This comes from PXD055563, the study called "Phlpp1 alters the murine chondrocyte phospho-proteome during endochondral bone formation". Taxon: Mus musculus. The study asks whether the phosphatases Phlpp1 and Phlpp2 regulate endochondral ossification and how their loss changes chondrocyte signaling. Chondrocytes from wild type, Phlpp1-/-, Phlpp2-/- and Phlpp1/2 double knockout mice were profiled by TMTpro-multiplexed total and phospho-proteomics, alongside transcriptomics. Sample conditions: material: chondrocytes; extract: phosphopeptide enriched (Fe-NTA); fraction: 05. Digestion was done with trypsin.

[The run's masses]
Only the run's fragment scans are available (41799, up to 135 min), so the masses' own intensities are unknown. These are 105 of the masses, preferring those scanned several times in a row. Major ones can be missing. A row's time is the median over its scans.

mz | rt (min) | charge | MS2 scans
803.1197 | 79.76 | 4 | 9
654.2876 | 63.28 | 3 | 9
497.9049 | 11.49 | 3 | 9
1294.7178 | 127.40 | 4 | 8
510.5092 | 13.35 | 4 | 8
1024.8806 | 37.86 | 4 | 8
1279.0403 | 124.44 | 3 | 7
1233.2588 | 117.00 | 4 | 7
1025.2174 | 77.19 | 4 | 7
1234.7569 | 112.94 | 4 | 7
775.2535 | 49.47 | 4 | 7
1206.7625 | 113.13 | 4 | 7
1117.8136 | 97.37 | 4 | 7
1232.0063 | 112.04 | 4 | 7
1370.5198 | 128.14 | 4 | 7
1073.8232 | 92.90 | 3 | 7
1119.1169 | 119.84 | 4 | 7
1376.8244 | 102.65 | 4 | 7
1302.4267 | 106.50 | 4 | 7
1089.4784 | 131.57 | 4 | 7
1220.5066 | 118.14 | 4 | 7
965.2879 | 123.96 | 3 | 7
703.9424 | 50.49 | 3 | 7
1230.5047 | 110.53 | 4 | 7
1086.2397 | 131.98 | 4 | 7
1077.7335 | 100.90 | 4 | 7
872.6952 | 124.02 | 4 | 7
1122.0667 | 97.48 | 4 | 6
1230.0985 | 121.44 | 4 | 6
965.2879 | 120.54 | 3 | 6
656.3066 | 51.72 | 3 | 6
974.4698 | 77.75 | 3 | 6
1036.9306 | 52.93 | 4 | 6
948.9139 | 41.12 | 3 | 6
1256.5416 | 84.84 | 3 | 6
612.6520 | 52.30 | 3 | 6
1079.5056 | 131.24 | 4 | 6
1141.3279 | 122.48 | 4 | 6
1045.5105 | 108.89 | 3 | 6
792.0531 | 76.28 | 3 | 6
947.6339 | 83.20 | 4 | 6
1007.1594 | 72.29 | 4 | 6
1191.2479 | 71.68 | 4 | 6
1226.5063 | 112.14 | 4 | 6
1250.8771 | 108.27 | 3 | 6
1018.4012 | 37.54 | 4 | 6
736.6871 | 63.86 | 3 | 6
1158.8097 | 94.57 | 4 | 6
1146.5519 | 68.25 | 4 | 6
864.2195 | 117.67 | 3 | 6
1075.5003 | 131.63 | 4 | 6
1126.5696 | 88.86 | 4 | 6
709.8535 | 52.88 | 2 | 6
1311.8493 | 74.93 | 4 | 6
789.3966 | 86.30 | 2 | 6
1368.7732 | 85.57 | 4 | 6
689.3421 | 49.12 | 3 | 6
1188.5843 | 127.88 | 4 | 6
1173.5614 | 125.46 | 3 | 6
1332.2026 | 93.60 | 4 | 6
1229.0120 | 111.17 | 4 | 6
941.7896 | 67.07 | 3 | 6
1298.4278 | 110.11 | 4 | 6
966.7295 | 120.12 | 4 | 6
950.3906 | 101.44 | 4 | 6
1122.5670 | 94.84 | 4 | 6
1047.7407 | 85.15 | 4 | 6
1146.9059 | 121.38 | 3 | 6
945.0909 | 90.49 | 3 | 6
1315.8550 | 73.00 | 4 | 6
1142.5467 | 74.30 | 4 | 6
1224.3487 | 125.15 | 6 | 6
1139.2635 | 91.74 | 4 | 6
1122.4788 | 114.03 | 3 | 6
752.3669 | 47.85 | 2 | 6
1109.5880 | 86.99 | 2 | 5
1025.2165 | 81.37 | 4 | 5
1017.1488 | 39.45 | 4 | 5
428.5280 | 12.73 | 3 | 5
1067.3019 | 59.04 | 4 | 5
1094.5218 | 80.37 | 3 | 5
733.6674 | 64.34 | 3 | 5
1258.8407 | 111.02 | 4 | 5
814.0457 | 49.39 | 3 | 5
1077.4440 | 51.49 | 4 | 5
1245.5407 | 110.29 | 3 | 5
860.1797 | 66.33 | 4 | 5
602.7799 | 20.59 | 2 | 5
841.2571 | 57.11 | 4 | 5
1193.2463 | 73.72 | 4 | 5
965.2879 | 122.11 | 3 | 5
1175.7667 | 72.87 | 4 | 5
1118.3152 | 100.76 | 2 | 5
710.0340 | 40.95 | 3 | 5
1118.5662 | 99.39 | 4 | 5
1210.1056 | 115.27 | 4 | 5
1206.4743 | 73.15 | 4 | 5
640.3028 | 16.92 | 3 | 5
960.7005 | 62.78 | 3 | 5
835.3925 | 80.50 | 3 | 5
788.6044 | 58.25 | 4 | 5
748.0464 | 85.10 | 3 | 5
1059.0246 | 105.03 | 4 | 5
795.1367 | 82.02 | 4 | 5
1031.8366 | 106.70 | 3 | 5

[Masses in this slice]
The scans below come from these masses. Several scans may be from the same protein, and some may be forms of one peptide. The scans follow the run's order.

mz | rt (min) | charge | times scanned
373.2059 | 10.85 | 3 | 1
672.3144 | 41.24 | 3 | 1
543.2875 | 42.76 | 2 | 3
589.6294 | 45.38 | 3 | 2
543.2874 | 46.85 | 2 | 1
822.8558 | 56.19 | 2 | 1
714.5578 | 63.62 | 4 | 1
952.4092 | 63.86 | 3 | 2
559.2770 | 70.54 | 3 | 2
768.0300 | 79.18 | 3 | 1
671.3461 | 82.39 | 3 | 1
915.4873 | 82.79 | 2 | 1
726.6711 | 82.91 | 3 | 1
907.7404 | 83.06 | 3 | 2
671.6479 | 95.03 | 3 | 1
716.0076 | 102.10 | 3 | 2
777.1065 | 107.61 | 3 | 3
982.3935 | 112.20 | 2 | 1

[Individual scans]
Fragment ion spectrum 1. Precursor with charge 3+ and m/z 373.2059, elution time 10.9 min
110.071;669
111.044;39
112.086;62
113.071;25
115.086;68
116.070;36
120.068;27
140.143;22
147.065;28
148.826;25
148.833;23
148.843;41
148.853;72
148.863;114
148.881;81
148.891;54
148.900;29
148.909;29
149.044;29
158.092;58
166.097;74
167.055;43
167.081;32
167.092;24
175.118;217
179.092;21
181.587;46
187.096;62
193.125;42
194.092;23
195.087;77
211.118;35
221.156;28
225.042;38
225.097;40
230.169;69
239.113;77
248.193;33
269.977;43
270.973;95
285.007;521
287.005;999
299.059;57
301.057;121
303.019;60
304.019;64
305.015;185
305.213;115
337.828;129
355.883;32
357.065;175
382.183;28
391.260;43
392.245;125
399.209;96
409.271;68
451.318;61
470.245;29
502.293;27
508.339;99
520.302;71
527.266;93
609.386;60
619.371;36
Possible sequences:
1. [TMTpro]-SQAGASHR - 99%
Interpreted peaks: 175.118 -> y(1) +R | 399.209 -> y(3) +SH | 470.245 -> y(4) +A | 527.266 -> y(5) +G | 392.245 -> b(1) +[TMTpro]-S | 520.302 -> b(2) +Q | 158.092 -> y(1)-NH3 | 382.183 -> y(3)-NH3 | 502.293 -> b(2)-H2O | 110.071 -> Imm-H | 112.086 -> Imm-R-NH3 | 305.213 -> intact tag

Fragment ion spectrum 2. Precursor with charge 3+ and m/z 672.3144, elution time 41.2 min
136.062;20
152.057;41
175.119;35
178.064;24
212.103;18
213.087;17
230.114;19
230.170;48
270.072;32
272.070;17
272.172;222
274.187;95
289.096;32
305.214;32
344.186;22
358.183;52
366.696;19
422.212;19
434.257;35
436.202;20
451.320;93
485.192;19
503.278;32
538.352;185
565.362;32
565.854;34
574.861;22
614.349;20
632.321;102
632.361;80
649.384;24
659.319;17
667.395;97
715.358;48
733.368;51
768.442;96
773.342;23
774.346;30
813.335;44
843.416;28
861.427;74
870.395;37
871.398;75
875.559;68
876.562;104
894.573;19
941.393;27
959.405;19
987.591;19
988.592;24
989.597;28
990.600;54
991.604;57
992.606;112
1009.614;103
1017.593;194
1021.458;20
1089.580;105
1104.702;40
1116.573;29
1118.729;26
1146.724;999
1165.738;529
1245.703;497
Possible sequences:
1. [TMTpro]-ES[Phospho]ETQC[Carbamidomethyl]QTESK[TMTpro] - 98%
Interpreted peaks: 451.320 -> y(1) +K[TMTpro] | 538.352 -> y(2) +S | 667.395 -> y(3) +E | 768.442 -> y(4) +T | 434.257 -> b(1) +[TMTpro]-E | 959.405 -> b(5) | 649.384 -> y(3)-H2O | 503.278 -> b(2)-H3PO4 | 632.321 -> b(3)-H3PO4 | 733.368 -> b(4)-H3PO4 | 813.335 -> b(4)-H2O | 861.427 -> b(5)-H3PO4 | 941.393 -> b(5)-H2O | 1021.458 -> b(6)-H3PO4 | 305.214 -> intact tag

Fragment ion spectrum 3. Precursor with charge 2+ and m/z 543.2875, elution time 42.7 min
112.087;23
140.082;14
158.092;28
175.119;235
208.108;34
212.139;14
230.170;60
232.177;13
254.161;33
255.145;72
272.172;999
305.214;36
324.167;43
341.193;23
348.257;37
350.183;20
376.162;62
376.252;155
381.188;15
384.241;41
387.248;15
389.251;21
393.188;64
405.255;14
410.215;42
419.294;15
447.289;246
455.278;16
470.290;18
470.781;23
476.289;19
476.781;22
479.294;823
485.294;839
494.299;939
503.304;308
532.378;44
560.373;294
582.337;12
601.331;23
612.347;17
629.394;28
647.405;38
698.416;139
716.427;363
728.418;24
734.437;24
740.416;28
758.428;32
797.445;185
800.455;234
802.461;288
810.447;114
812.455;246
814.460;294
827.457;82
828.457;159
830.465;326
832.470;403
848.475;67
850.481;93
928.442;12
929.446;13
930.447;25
Possible sequences:
1. [TMTpro]-AALSS[Phospho]PR - 99%
Interpreted peaks: 175.119 -> y(1) +R | 272.172 -> y(2) +P | 376.252 -> b(1) +[TMTpro]-A | 447.289 -> b(2) +A | 560.373 -> b(3) +L | 647.405 -> b(4) +S | 158.092 -> y(1)-NH3 | 254.161 -> y(2)-H2O | 255.145 -> y(2)-NH3 | 341.193 -> y(3)-H3PO4 | 612.347 -> y(6)-H3PO4 | 629.394 -> b(4)-H2O | 716.427 -> b(5)-H3PO4 | 348.257 -> a(1) | 419.294 -> a(2) | 532.378 -> a(3) | 494.299 -> prec-H3PO4^2 | 112.087 -> Imm-R-NH3 | 305.214 -> intact tag

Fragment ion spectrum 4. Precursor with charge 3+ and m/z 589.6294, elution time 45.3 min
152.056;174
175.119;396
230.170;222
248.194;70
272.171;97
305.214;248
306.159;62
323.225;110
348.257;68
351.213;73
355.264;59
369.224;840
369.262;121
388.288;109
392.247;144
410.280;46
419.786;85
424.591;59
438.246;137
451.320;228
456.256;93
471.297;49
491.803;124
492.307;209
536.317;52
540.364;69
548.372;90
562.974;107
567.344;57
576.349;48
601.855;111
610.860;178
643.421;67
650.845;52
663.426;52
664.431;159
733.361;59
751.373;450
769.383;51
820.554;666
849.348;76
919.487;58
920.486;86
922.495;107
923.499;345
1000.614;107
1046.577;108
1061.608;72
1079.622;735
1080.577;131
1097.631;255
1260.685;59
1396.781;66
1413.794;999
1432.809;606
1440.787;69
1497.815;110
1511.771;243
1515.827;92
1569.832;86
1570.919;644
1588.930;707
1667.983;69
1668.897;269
Possible sequences:
1. [TMTpro]-K[TMTpro]T[Phospho]PTDS[Phospho]PPR - 98%
Interpreted peaks: 175.119 -> y(1) +R | 272.171 -> y(2) +P | 369.224 -> y(3) +P | 849.348 -> y(7) | 369.262 -> b(1)^2 +[TMTpro]-K[TMTpro] | 351.213 -> y(3)-H2O | 438.246 -> y(4)-H3PO4 | 751.373 -> y(7)-H3PO4 | 820.554 -> b(2)-H3PO4 | 567.344 -> b(5)-H3PO4^2 | 650.845 -> b(6)-H3PO4^2 | 305.214 -> intact tag

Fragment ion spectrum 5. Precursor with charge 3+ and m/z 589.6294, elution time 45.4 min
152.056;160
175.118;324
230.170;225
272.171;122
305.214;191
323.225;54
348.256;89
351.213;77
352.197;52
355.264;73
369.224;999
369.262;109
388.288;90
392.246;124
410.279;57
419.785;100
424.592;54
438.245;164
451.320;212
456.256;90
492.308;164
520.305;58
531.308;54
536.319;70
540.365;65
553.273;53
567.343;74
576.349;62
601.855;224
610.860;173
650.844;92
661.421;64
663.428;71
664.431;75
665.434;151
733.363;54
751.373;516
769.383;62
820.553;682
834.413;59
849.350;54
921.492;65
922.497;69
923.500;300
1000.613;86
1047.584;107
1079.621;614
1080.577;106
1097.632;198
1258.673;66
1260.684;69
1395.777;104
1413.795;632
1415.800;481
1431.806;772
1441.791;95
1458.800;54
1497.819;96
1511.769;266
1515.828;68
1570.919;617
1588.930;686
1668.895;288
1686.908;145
The same precursor as scan 4 and at about the same time. The peaks in common include that scan's b(1)^2, y(1), y(2), y(3) and y(7).
Possible sequences:
1. [TMTpro]-K[TMTpro]T[Phospho]PTDS[Phospho]PPR - 98%
Interpreted peaks: 175.118 -> y(1) +R | 272.171 -> y(2) +P | 369.224 -> y(3) +P | 849.350 -> y(7) | 369.262 -> b(1)^2 +[TMTpro]-K[TMTpro] | 351.213 -> y(3)-H2O | 352.197 -> y(3)-NH3 | 438.245 -> y(4)-H3PO4 | 553.273 -> y(5)-H3PO4 | 751.373 -> y(7)-H3PO4 | 820.553 -> b(2)-H3PO4 | 567.343 -> b(5)-H3PO4^2 | 650.844 -> b(6)-H3PO4^2 | 305.214 -> intact tag

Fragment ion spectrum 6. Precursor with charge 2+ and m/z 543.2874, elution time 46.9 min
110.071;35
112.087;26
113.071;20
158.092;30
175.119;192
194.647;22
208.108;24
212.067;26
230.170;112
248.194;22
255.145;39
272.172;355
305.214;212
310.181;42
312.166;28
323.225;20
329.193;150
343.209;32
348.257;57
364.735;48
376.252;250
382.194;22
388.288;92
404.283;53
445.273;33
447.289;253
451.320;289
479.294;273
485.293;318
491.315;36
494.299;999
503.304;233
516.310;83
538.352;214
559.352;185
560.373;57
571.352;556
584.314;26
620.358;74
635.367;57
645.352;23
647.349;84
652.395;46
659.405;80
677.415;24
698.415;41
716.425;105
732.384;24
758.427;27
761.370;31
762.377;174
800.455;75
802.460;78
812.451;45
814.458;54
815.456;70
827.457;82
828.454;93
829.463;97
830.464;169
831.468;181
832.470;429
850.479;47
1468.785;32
The same precursor as scan 3, but 4 min later. Shared peaks include that scan's b(1), b(2), b(3), y(1) and y(2).
Possible sequences:
1. [TMTpro]-AALSS[Phospho]PR - 90%
Interpreted peaks: 175.119 -> y(1) +R | 272.172 -> y(2) +P | 376.252 -> b(1) +[TMTpro]-A | 447.289 -> b(2) +A | 560.373 -> b(3) +L | 158.092 -> y(1)-NH3 | 255.145 -> y(2)-NH3 | 716.425 -> b(5)-H3PO4 | 348.257 -> a(1) | 494.299 -> prec-H3PO4^2 | 112.087 -> Imm-R-NH3 | 305.214 -> intact tag

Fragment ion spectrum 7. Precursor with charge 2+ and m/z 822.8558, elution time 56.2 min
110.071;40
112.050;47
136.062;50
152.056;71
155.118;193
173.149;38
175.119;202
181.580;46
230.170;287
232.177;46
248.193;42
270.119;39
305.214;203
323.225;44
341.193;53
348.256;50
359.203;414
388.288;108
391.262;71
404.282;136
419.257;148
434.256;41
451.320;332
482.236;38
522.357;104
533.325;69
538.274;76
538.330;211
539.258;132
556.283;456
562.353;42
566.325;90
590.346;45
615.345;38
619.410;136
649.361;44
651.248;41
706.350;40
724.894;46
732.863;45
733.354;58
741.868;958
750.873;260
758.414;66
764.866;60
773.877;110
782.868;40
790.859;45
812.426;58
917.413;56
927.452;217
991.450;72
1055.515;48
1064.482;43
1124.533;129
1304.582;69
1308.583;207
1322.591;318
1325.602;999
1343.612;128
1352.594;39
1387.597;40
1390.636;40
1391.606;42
Possible sequences:
1. [TMTpro]-NFM[Oxidation]YDQS[Phospho]PSR - 99%
Interpreted peaks: 175.119 -> y(1) +R | 359.203 -> y(3) +PS | 419.257 -> b(1) +[TMTpro]-N | 566.325 -> b(2) +F | 991.450 -> b(5) +M[Oxidation]YD | 341.193 -> y(3)-H2O | 556.283 -> y(5)-H3PO4 | 649.361 -> b(3)-CH4SO | 812.426 -> b(4)-CH4SO | 927.452 -> b(5)-CH4SO | 1055.515 -> b(6)-CH4SO | 391.262 -> a(1) | 538.330 -> a(2) | 790.859 -> prec-CH4SO^2 | 305.214 -> intact tag

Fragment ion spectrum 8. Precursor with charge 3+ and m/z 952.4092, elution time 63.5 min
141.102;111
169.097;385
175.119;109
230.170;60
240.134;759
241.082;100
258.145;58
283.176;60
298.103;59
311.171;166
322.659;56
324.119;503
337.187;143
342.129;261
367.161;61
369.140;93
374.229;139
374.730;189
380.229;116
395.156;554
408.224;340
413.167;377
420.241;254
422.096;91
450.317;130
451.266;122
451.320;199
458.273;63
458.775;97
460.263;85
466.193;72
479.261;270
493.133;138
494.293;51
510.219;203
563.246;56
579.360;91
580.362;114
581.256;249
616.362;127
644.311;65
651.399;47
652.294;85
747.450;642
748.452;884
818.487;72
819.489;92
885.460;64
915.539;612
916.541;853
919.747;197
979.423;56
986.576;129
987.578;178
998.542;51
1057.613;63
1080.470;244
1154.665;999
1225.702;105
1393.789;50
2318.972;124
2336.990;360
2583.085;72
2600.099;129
Possible sequences:
1. [TMTpro]-DPVSGSGAGNTEWDTGYDS[Phospho]DERR - 90%
Interpreted peaks: 175.119 -> y(1) +R | 460.263 -> y(3) +ER | 420.241 -> b(1) +[TMTpro]-D | 616.362 -> b(3) +PV | 644.311 -> y(5)-H3PO4 | 322.659 -> y(5)-H3PO4^2 | 979.423 -> y(8)-H3PO4 | 1080.470 -> y(9)-H3PO4 | 2583.085 -> b(22)-H3PO4 | 919.747 -> prec-H3PO4^3

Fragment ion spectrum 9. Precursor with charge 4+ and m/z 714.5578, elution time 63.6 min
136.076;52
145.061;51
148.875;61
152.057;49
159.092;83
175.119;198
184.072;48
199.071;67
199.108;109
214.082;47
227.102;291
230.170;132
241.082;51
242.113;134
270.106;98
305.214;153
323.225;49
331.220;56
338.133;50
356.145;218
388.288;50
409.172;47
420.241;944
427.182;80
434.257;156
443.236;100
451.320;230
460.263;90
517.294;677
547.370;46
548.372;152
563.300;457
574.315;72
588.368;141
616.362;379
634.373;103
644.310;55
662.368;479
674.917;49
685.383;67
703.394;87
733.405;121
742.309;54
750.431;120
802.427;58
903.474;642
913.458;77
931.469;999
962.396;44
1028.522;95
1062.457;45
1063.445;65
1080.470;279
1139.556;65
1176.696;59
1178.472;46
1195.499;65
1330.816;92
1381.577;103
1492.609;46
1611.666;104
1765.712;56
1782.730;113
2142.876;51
The same neutral mass as scan 8, at another charge and at about the same time. The peaks in common include that scan's b(1), b(3), y(1) and y(3).
Possible sequences:
1. [TMTpro]-DPVSGSGAGNTEWDTGYDS[Phospho]DERR - 85%
2. [TMTpro]-DPVSGSGAGNTEWDT[Phospho]GYDSDERR - 15%
Too few site-determining ions to place the modification firmly.
Interpreted peaks for the first candidate: 175.119 -> y(1) +R | 331.220 -> y(2) +R | 460.263 -> y(3) +E | 420.241 -> b(1) +[TMTpro]-D | 517.294 -> b(2) +P | 616.362 -> b(3) +V | 703.394 -> b(4) +S | 443.236 -> y(3)-NH3 | 644.310 -> y(5)-H3PO4 | 1080.470 -> y(9)-H3PO4 | 1195.499 -> y(10)-H3PO4 | 1381.577 -> y(11)-H3PO4 | 1611.666 -> y(13)-H3PO4 | 1782.730 -> y(15)-H3PO4 | 685.383 -> b(4)-H2O | 588.368 -> a(3) | 136.076 -> Imm-Y | 159.092 -> Imm-W | 305.214 -> intact tag

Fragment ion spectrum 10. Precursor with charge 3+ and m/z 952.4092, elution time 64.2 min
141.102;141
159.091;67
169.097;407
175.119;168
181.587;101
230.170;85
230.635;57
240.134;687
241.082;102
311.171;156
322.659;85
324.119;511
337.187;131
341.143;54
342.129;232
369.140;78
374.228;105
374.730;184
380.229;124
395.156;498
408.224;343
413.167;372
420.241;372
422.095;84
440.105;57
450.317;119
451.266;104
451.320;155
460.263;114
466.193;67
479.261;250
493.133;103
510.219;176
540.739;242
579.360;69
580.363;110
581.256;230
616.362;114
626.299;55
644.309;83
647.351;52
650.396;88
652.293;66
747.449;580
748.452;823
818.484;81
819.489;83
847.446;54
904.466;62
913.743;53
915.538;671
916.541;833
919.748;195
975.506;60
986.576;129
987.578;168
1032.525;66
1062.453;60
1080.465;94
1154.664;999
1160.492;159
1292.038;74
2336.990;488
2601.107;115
Same precursor as scan 8. Shared peaks include scan 8's b(1), b(3), y(1) and y(3).
Possible sequences:
1. [TMTpro]-DPVSGSGAGNTEWDTGYDS[Phospho]DERR - 90%
Interpreted peaks: 175.119 -> y(1) +R | 460.263 -> y(3) +ER | 230.635 -> y(3)^2 | 420.241 -> b(1) +[TMTpro]-D | 616.362 -> b(3) +PV | 847.446 -> b(6) +SGS | 904.466 -> b(7) +G | 975.506 -> b(8) +A | 1032.525 -> b(9) +G | 644.309 -> y(5)-H3PO4 | 322.659 -> y(5)-H3PO4^2 | 1080.465 -> y(9)-H3PO4 | 540.739 -> y(9)-H3PO4^2 | 919.748 -> prec-H3PO4^3 | 159.091 -> Imm-W

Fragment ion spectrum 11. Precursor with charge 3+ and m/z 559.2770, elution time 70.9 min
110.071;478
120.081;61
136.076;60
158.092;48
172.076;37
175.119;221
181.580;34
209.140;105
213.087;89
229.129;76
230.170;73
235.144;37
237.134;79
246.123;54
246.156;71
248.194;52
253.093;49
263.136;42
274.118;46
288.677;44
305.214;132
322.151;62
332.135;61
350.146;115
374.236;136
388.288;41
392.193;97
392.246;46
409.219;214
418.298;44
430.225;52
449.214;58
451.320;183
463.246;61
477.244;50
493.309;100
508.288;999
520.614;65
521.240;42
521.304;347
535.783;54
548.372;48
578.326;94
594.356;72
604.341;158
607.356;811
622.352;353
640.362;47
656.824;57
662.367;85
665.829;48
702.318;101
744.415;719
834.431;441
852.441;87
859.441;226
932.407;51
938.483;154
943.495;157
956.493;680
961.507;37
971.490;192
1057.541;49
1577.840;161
Possible sequences:
1. [TMTpro]-S[Phospho]FTPDHVVYAR - 70%
2. [TMTpro]-SFT[Phospho]PDHVVYAR - 30%
Too few site-determining ions to place the modification firmly.
Interpreted peaks for the first candidate: 175.119 -> y(1) +R | 246.156 -> y(2) +A | 409.219 -> y(3) +Y | 508.288 -> y(4) +V | 607.356 -> y(5) +V | 744.415 -> y(6) +H | 859.441 -> y(7) +D | 430.225 -> y(7)^2 | 956.493 -> y(8) +P | 1057.541 -> y(9) +T | 932.407 -> b(5) | 158.092 -> y(1)-NH3 | 229.129 -> y(2)-NH3 | 392.193 -> y(3)-NH3 | 938.483 -> y(8)-H2O | 521.304 -> b(2)-H3PO4 | 622.352 -> b(3)-H3PO4 | 702.318 -> b(3)-H2O | 834.431 -> b(5)-H3PO4 | 971.490 -> b(6)-H3PO4 | 535.783 -> b(7)-H3PO4^2 | 209.140 -> int HV-CO | 213.087 -> int PD | 237.134 -> int HV | 253.093 -> int DH | 350.146 -> int PDH | 449.214 -> int PDHV | 110.071 -> Imm-H | 120.081 -> Imm-F | 136.076 -> Imm-Y | 305.214 -> intact tag

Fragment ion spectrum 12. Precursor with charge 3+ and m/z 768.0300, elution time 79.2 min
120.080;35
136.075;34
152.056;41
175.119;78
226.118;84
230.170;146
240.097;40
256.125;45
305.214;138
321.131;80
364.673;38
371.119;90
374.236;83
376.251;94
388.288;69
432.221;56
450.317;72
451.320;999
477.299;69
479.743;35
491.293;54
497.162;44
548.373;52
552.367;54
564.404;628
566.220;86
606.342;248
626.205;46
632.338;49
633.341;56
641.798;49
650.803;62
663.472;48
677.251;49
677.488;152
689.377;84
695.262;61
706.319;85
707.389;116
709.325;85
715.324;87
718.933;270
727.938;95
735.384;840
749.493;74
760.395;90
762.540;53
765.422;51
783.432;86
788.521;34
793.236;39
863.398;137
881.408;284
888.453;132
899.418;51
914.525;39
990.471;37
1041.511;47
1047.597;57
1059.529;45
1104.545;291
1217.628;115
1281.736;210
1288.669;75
Possible sequences:
1. [TMTpro]-ATEEPS[Phospho]GTGS[Phospho]DELIK[TMTpro] - 90%
2. [TMTpro]-ATEEPSGT[Phospho]GS[Phospho]DELIK[TMTpro] - 5%
Too few site-determining ions to place the modification firmly.
Interpreted peaks for the first candidate: 451.320 -> y(1) +K[TMTpro] | 564.404 -> y(2) +I | 677.488 -> y(3) +L | 376.251 -> b(1) +[TMTpro]-A | 477.299 -> b(2) +T | 606.342 -> b(3) +E | 735.384 -> b(4) +E | 788.521 -> y(4)-H2O | 1047.597 -> y(7)-H3PO4 | 1059.529 -> b(8)-H3PO4 | 707.389 -> a(4) | 305.214 -> intact tag

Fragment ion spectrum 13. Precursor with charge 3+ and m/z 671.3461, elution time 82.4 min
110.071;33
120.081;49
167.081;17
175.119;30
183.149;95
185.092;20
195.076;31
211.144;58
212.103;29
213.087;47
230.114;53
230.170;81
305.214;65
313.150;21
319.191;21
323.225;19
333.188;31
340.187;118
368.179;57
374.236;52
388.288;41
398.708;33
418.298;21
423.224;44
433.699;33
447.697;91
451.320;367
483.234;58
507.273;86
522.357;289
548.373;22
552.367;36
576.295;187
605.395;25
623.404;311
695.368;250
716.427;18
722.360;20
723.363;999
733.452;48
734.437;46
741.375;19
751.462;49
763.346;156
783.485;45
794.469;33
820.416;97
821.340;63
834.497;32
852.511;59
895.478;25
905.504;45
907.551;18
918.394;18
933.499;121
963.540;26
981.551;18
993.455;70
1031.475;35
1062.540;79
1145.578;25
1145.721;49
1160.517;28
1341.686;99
Possible sequences:
1. [TMTpro]-SDS[Phospho]FPLETQTAK[TMTpro] - 98%
Interpreted peaks: 451.320 -> y(1) +K[TMTpro] | 522.357 -> y(2) +A | 623.404 -> y(3) +T | 751.462 -> y(4) +Q | 852.511 -> y(5) +T | 981.551 -> y(6) +E | 507.273 -> b(2) +[TMTpro]-SD | 821.340 -> b(4) +S[Phospho]F | 918.394 -> b(5) +P | 1031.475 -> b(6) +L | 1160.517 -> b(7) +E | 605.395 -> y(3)-H2O | 733.452 -> y(4)-H2O | 734.437 -> y(4)-NH3 | 834.497 -> y(5)-H2O | 963.540 -> y(6)-H2O | 576.295 -> b(3)-H3PO4 | 723.363 -> b(4)-H3PO4 | 820.416 -> b(5)-H3PO4 | 933.499 -> b(6)-H3PO4 | 1062.540 -> b(7)-H3PO4 | 183.149 -> int PL-CO | 211.144 -> int PL | 212.103 -> int TQ-H2O | 230.114 -> int TQ | 340.187 -> int PLE | 120.081 -> Imm-F | 305.214 -> intact tag

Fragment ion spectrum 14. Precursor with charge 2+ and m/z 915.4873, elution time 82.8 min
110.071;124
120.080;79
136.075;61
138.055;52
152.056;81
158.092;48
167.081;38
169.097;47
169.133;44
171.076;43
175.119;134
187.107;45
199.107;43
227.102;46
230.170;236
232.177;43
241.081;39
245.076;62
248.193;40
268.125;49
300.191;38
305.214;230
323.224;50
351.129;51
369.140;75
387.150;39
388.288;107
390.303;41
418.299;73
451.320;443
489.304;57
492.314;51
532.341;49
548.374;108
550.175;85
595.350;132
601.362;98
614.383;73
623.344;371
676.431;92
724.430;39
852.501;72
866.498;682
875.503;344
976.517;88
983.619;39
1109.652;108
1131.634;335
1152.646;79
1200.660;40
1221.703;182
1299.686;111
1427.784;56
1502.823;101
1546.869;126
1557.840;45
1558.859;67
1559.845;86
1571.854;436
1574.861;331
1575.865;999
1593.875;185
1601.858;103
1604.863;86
Possible sequences: unknown

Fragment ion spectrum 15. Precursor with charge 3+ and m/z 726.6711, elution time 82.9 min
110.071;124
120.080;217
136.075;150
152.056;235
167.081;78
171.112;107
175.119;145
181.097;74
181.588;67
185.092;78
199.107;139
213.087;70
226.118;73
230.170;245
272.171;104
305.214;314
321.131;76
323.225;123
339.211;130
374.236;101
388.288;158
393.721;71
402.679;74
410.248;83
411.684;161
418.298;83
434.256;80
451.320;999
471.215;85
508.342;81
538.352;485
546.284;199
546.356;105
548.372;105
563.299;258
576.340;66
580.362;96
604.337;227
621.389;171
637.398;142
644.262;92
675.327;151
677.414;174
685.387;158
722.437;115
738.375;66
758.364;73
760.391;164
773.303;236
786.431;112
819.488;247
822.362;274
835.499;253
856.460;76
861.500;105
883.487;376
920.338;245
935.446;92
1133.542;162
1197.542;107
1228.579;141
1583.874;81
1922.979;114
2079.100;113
Possible sequences:
1. [TMTpro]-S[Phospho]GDEM[Oxidation]IFDPTM[Oxidation]SK[TMTpro] - 99%
Interpreted peaks: 451.320 -> y(1) +K[TMTpro] | 538.352 -> y(2) +S | 685.387 -> y(3) +M[Oxidation] | 786.431 -> y(4) +T | 393.721 -> y(4)^2 | 883.487 -> y(5) +P | 644.262 -> b(3) +[TMTpro]-S[Phospho]GD | 773.303 -> b(4) +E | 920.338 -> b(5) +M[Oxidation] | 621.389 -> y(3)-CH4SO | 722.437 -> y(4)-CH4SO | 819.488 -> y(5)-CH4SO | 546.284 -> b(3)-H3PO4 | 675.327 -> b(4)-H3PO4 | 822.362 -> b(5)-H3PO4 | 935.446 -> b(6)-H3PO4 | 1197.542 -> b(8)-H3PO4 | 120.080 -> Imm-F | 305.214 -> intact tag

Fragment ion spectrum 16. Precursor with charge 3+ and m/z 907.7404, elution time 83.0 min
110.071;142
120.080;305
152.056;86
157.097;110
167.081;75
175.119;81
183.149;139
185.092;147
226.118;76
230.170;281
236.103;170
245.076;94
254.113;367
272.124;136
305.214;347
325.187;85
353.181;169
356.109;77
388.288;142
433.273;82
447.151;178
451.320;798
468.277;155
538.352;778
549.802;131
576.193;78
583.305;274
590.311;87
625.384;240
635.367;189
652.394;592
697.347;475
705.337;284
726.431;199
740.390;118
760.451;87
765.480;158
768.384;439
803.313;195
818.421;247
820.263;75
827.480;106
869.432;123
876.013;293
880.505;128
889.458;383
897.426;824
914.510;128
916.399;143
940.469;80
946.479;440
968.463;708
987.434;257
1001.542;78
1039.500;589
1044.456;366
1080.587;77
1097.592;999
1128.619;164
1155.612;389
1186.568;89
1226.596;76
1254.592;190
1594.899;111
Possible sequences:
1. [TMTpro]-YDNAEAAFS[Phospho]DDEEDLNSK[TMTpro] - 99%
Interpreted peaks: 451.320 -> y(1) +K[TMTpro] | 538.352 -> y(2) +S | 652.394 -> y(3) +N | 765.480 -> y(4) +L | 880.505 -> y(5) +D | 468.277 -> b(1) +[TMTpro]-Y | 583.305 -> b(2) +D | 697.347 -> b(3) +N | 768.384 -> b(4) +A | 897.426 -> b(5) +E | 968.463 -> b(6) +A | 1039.500 -> b(7) +A | 1186.568 -> b(8) +F | 635.367 -> y(3)-NH3 | 740.390 -> a(4) | 869.432 -> a(5) | 940.469 -> a(6) | 245.076 -> int DE | 254.113 -> int AEA-H2O | 272.124 -> int AEA | 120.080 -> Imm-F | 305.214 -> intact tag

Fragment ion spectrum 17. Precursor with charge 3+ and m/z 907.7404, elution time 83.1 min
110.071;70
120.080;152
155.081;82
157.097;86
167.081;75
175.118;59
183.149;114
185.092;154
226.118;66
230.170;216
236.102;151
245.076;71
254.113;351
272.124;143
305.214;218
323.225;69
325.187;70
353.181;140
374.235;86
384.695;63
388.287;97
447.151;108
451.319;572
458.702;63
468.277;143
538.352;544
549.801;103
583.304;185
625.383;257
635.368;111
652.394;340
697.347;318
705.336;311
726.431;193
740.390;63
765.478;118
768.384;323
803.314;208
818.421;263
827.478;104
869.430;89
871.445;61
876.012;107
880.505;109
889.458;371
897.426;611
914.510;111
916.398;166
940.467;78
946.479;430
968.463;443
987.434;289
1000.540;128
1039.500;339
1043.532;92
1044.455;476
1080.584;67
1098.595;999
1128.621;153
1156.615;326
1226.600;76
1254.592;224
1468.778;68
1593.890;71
The same precursor as scan 16 and at about the same time. The peaks in common include that scan's b(5), b(6), b(7), y(1), y(2), y(3), y(4) and y(5).
Possible sequences:
1. [TMTpro]-YDNAEAAFS[Phospho]DDEEDLNSK[TMTpro] - 99%
Interpreted peaks: 451.319 -> y(1) +K[TMTpro] | 538.352 -> y(2) +S | 652.394 -> y(3) +N | 765.478 -> y(4) +L | 880.505 -> y(5) +D | 468.277 -> b(1) +[TMTpro]-Y | 583.304 -> b(2) +D | 697.347 -> b(3) +N | 768.384 -> b(4) +A | 897.426 -> b(5) +E | 968.463 -> b(6) +A | 1039.500 -> b(7) +A | 635.368 -> y(3)-NH3 | 374.235 -> y(4)-H2O^2 | 740.390 -> a(4) | 869.430 -> a(5) | 940.467 -> a(6) | 254.113 -> int AEA-H2O | 272.124 -> int AEA | 120.080 -> Imm-F | 305.214 -> intact tag

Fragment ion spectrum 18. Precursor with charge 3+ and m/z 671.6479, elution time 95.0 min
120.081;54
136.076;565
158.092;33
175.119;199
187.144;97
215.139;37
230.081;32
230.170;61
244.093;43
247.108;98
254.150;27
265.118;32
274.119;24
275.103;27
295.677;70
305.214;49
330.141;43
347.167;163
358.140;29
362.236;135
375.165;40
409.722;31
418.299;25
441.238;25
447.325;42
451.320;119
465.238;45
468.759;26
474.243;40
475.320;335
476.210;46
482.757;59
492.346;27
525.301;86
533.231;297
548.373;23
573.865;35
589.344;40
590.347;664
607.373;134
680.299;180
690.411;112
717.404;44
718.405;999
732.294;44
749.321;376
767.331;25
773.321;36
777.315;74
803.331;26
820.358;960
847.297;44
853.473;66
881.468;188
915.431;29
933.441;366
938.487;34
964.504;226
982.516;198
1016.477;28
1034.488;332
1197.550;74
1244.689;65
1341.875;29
Possible sequences:
1. [TMTpro]-GLDQYTLAS[Phospho]FGEGDR - 99%
Interpreted peaks: 175.119 -> y(1) +R | 347.167 -> y(3) +GD | 476.210 -> y(4) +E | 533.231 -> y(5) +G | 680.299 -> y(6) +F | 847.297 -> y(7) +S[Phospho] | 362.236 -> b(1) +[TMTpro]-G | 475.320 -> b(2) +L | 590.347 -> b(3) +D | 718.405 -> b(4) +Q | 881.468 -> b(5) +Y | 982.516 -> b(6) +T | 158.092 -> y(1)-NH3 | 330.141 -> y(3)-NH3 | 749.321 -> y(7)-H3PO4 | 375.165 -> y(7)-H3PO4^2 | 820.358 -> y(8)-H3PO4 | 933.441 -> y(9)-H3PO4 | 1034.488 -> y(10)-H3PO4 | 1197.550 -> y(11)-H3PO4 | 964.504 -> b(6)-H2O | 447.325 -> a(2) | 690.411 -> a(4) | 853.473 -> a(5) | 187.144 -> int TL-CO | 215.139 -> int TL | 244.093 -> int DQ | 247.108 -> int YT-H2O | 265.118 -> int YT | 120.081 -> Imm-F | 136.076 -> Imm-Y | 305.214 -> intact tag

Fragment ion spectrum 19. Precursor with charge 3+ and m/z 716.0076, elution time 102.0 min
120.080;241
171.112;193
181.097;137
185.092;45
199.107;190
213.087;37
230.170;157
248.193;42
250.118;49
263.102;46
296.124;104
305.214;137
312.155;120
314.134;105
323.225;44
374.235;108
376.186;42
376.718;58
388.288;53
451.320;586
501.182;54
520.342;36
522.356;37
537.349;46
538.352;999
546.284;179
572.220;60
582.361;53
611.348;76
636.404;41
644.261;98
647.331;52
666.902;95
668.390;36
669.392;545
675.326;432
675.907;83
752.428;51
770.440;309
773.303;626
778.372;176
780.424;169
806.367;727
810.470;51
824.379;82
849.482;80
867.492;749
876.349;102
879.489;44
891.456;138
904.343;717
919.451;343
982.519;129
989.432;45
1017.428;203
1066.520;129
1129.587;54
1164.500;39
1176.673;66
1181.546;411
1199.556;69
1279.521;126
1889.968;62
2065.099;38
Relative to scan 15, the neutral mass is about 31.99 Da lighter. Recurring here: that scan's b(3), b(4), y(1) and y(2).
Possible sequences:
1. [TMTpro]-S[Phospho]GDEMIFDPTMSK[TMTpro] - 99%
Interpreted peaks: 451.320 -> y(1) +K[TMTpro] | 538.352 -> y(2) +S | 669.392 -> y(3) +M | 770.440 -> y(4) +T | 867.492 -> y(5) +P | 982.519 -> y(6) +D | 1129.587 -> y(7) +F | 644.261 -> b(3) +[TMTpro]-S[Phospho]GD | 773.303 -> b(4) +E | 904.343 -> b(5) +M | 1017.428 -> b(6) +I | 1164.500 -> b(7) +F | 1279.521 -> b(8) +D | 520.342 -> y(2)-H2O | 752.428 -> y(4)-H2O | 376.718 -> y(4)-H2O^2 | 849.482 -> y(5)-H2O | 546.284 -> b(3)-H3PO4 | 675.326 -> b(4)-H3PO4 | 806.367 -> b(5)-H3PO4 | 919.451 -> b(6)-H3PO4 | 1066.520 -> b(7)-H3PO4 | 1181.546 -> b(8)-H3PO4 | 876.349 -> a(5) | 989.432 -> a(6) | 171.112 -> int PT-CO | 181.097 -> int PT-H2O | 185.092 -> int DP-CO | 199.107 -> int PT | 213.087 -> int DP | 263.102 -> int FD | 296.124 -> int DPT-H2O | 314.134 -> int DPT | 376.186 -> int IFD | 120.080 -> Imm-F | 305.214 -> intact tag

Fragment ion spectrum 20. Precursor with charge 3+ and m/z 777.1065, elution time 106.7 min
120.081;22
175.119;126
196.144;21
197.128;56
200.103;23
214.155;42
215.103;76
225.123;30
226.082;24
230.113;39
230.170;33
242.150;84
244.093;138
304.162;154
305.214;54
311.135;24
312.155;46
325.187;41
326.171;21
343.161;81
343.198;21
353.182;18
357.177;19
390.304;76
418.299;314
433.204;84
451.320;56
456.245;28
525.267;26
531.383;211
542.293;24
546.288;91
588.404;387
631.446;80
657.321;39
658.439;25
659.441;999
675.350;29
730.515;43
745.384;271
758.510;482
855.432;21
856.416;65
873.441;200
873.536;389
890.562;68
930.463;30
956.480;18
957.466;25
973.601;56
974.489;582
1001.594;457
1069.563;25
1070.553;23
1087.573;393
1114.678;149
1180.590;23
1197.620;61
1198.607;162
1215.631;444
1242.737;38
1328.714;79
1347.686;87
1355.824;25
Possible sequences:
1. [TMTpro]-IIGAVDQIQLTQAQLEER - 99%
Interpreted peaks: 175.119 -> y(1) +R | 304.162 -> y(2) +E | 433.204 -> y(3) +E | 546.288 -> y(4) +L | 745.384 -> y(6) +AQ | 873.441 -> y(7) +Q | 974.489 -> y(8) +T | 1087.573 -> y(9) +L | 1215.631 -> y(10) +Q | 1328.714 -> y(11) +I | 418.299 -> b(1) +[TMTpro]-I | 531.383 -> b(2) +I | 588.404 -> b(3) +G | 659.441 -> b(4) +A | 758.510 -> b(5) +V | 873.536 -> b(6) +D | 1001.594 -> b(7) +Q | 1114.678 -> b(8) +I | 1242.737 -> b(9) +Q | 1355.824 -> b(10) +L | 657.321 -> y(5)-NH3 | 855.432 -> y(7)-H2O | 856.416 -> y(7)-NH3 | 956.480 -> y(8)-H2O | 957.466 -> y(8)-NH3 | 1069.563 -> y(9)-H2O | 1070.553 -> y(9)-NH3 | 1197.620 -> y(10)-H2O | 1198.607 -> y(10)-NH3 | 390.304 -> a(1) | 631.446 -> a(4) | 730.515 -> a(5) | 973.601 -> a(7) | 200.103 -> int QA | 214.155 -> int QI-CO | 215.103 -> int VD | 230.113 -> int TQ | 242.150 -> int QI | 244.093 -> int DQ | 325.187 -> int QLT-H2O | 343.161 -> int VDQ | 343.198 -> int QLT | 357.177 -> int DQI | 456.245 -> int VDQI | 305.214 -> intact tag

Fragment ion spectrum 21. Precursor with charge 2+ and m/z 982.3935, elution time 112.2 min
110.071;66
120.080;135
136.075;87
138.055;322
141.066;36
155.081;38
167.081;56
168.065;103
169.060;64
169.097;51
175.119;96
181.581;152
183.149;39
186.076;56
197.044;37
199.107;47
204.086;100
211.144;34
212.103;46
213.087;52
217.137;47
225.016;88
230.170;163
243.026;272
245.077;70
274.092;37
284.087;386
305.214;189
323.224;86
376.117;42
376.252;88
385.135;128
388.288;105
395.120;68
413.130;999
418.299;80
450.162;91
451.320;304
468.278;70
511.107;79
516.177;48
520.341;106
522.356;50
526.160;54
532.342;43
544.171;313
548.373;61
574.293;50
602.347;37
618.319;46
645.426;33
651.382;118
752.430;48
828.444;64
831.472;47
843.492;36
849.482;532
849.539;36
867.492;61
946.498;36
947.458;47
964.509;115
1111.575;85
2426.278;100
Possible sequences:
1. [Acetyl]-S[Phospho]GDEMIFDPTMS[Phospho]K[TMTpro] - 99%
Interpreted peaks: 451.320 -> y(1) +K[TMTpro] | 618.319 -> y(2) +S[Phospho] | 947.458 -> y(5) +PTM | 511.107 -> b(4) | 520.341 -> y(2)-H3PO4 | 651.382 -> y(3)-H3PO4 | 752.430 -> y(4)-H3PO4 | 849.482 -> y(5)-H3PO4 | 964.509 -> y(6)-H3PO4 | 1111.575 -> y(7)-H3PO4 | 169.060 -> b(2)-H3PO4 | 284.087 -> b(3)-H3PO4 | 413.130 -> b(4)-H3PO4 | 544.171 -> b(5)-H3PO4 | 199.107 -> int PT | 213.087 -> int DP | 245.077 -> int DE | 376.117 -> int DEM | 120.080 -> Imm-F | 305.214 -> intact tag

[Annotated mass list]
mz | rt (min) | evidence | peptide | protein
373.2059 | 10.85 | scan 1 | [TMTpro]-SQAGASHR | Pdcd11
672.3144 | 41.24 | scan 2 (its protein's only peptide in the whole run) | [TMTpro]-ES[Phospho]ETQC[Carbamidomethyl]QTESK[TMTpro] | Eif2ak3 (rests on one peptide)
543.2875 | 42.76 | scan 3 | [TMTpro]-AALSS[Phospho]PR | Ints3
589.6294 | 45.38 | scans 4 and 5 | [TMTpro]-K[TMTpro]T[Phospho]PTDS[Phospho]PPR | Crybg3
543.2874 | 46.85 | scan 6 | [TMTpro]-AALSS[Phospho]PR | Ints3
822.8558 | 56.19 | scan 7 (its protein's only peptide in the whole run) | [TMTpro]-NFM[Oxidation]YDQS[Phospho]PSR | Nde1 (rests on one peptide)
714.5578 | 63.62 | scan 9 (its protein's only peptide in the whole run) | [TMTpro]-DPVSGSGAGNTEWDTGYDS[Phospho]DERR (site uncertain) | Frs2 (rests on one peptide)
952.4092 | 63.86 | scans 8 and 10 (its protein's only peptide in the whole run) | [TMTpro]-DPVSGSGAGNTEWDTGYDS[Phospho]DERR | Frs2 (rests on one peptide)
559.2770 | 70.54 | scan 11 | [TMTpro]-S[Phospho]FTPDHVVYAR (site uncertain) | Cavin1
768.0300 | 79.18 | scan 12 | [TMTpro]-ATEEPS[Phospho]GTGS[Phospho]DELIK[TMTpro] (site uncertain) | Cavin1
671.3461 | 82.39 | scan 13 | [TMTpro]-SDS[Phospho]FPLETQTAK[TMTpro] | Crybg3
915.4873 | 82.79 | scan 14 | unknown | -
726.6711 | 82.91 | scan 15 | [TMTpro]-S[Phospho]GDEM[Oxidation]IFDPTM[Oxidation]SK[TMTpro] | Eif2s2
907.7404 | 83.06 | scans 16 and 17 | [TMTpro]-YDNAEAAFS[Phospho]DDEEDLNSK[TMTpro] | Ints3
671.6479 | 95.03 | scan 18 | [TMTpro]-GLDQYTLAS[Phospho]FGEGDR | Fry
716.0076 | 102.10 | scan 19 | [TMTpro]-S[Phospho]GDEMIFDPTMSK[TMTpro] | Eif2s2
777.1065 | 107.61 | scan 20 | [TMTpro]-IIGAVDQIQLTQAQLEER | Cavin1
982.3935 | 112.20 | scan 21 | [Acetyl]-S[Phospho]GDEMIFDPTMS[Phospho]K[TMTpro] | Eif2s2

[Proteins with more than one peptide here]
- Scans 3, 6, 16 and 17: 2 peptides of Integrator complex subunit 3 (Ints3, Q7TPD0). These scans cover residues 527-544 and 989-995 of its 1041 residues.
- Scans 4, 5 and 13: 2 peptides of Beta-gamma crystallin domain containing 3 (Crybg3, A0A338P6N4). These scans cover residues 391-399 and 788-799 of its 2952 residues.
- Scans 11, 12 and 20: 3 peptides of Caveolae-associated protein 1 (Cavin1, O54724). These scans cover residues 33-47, 63-80 and 302-312 of its 392 residues.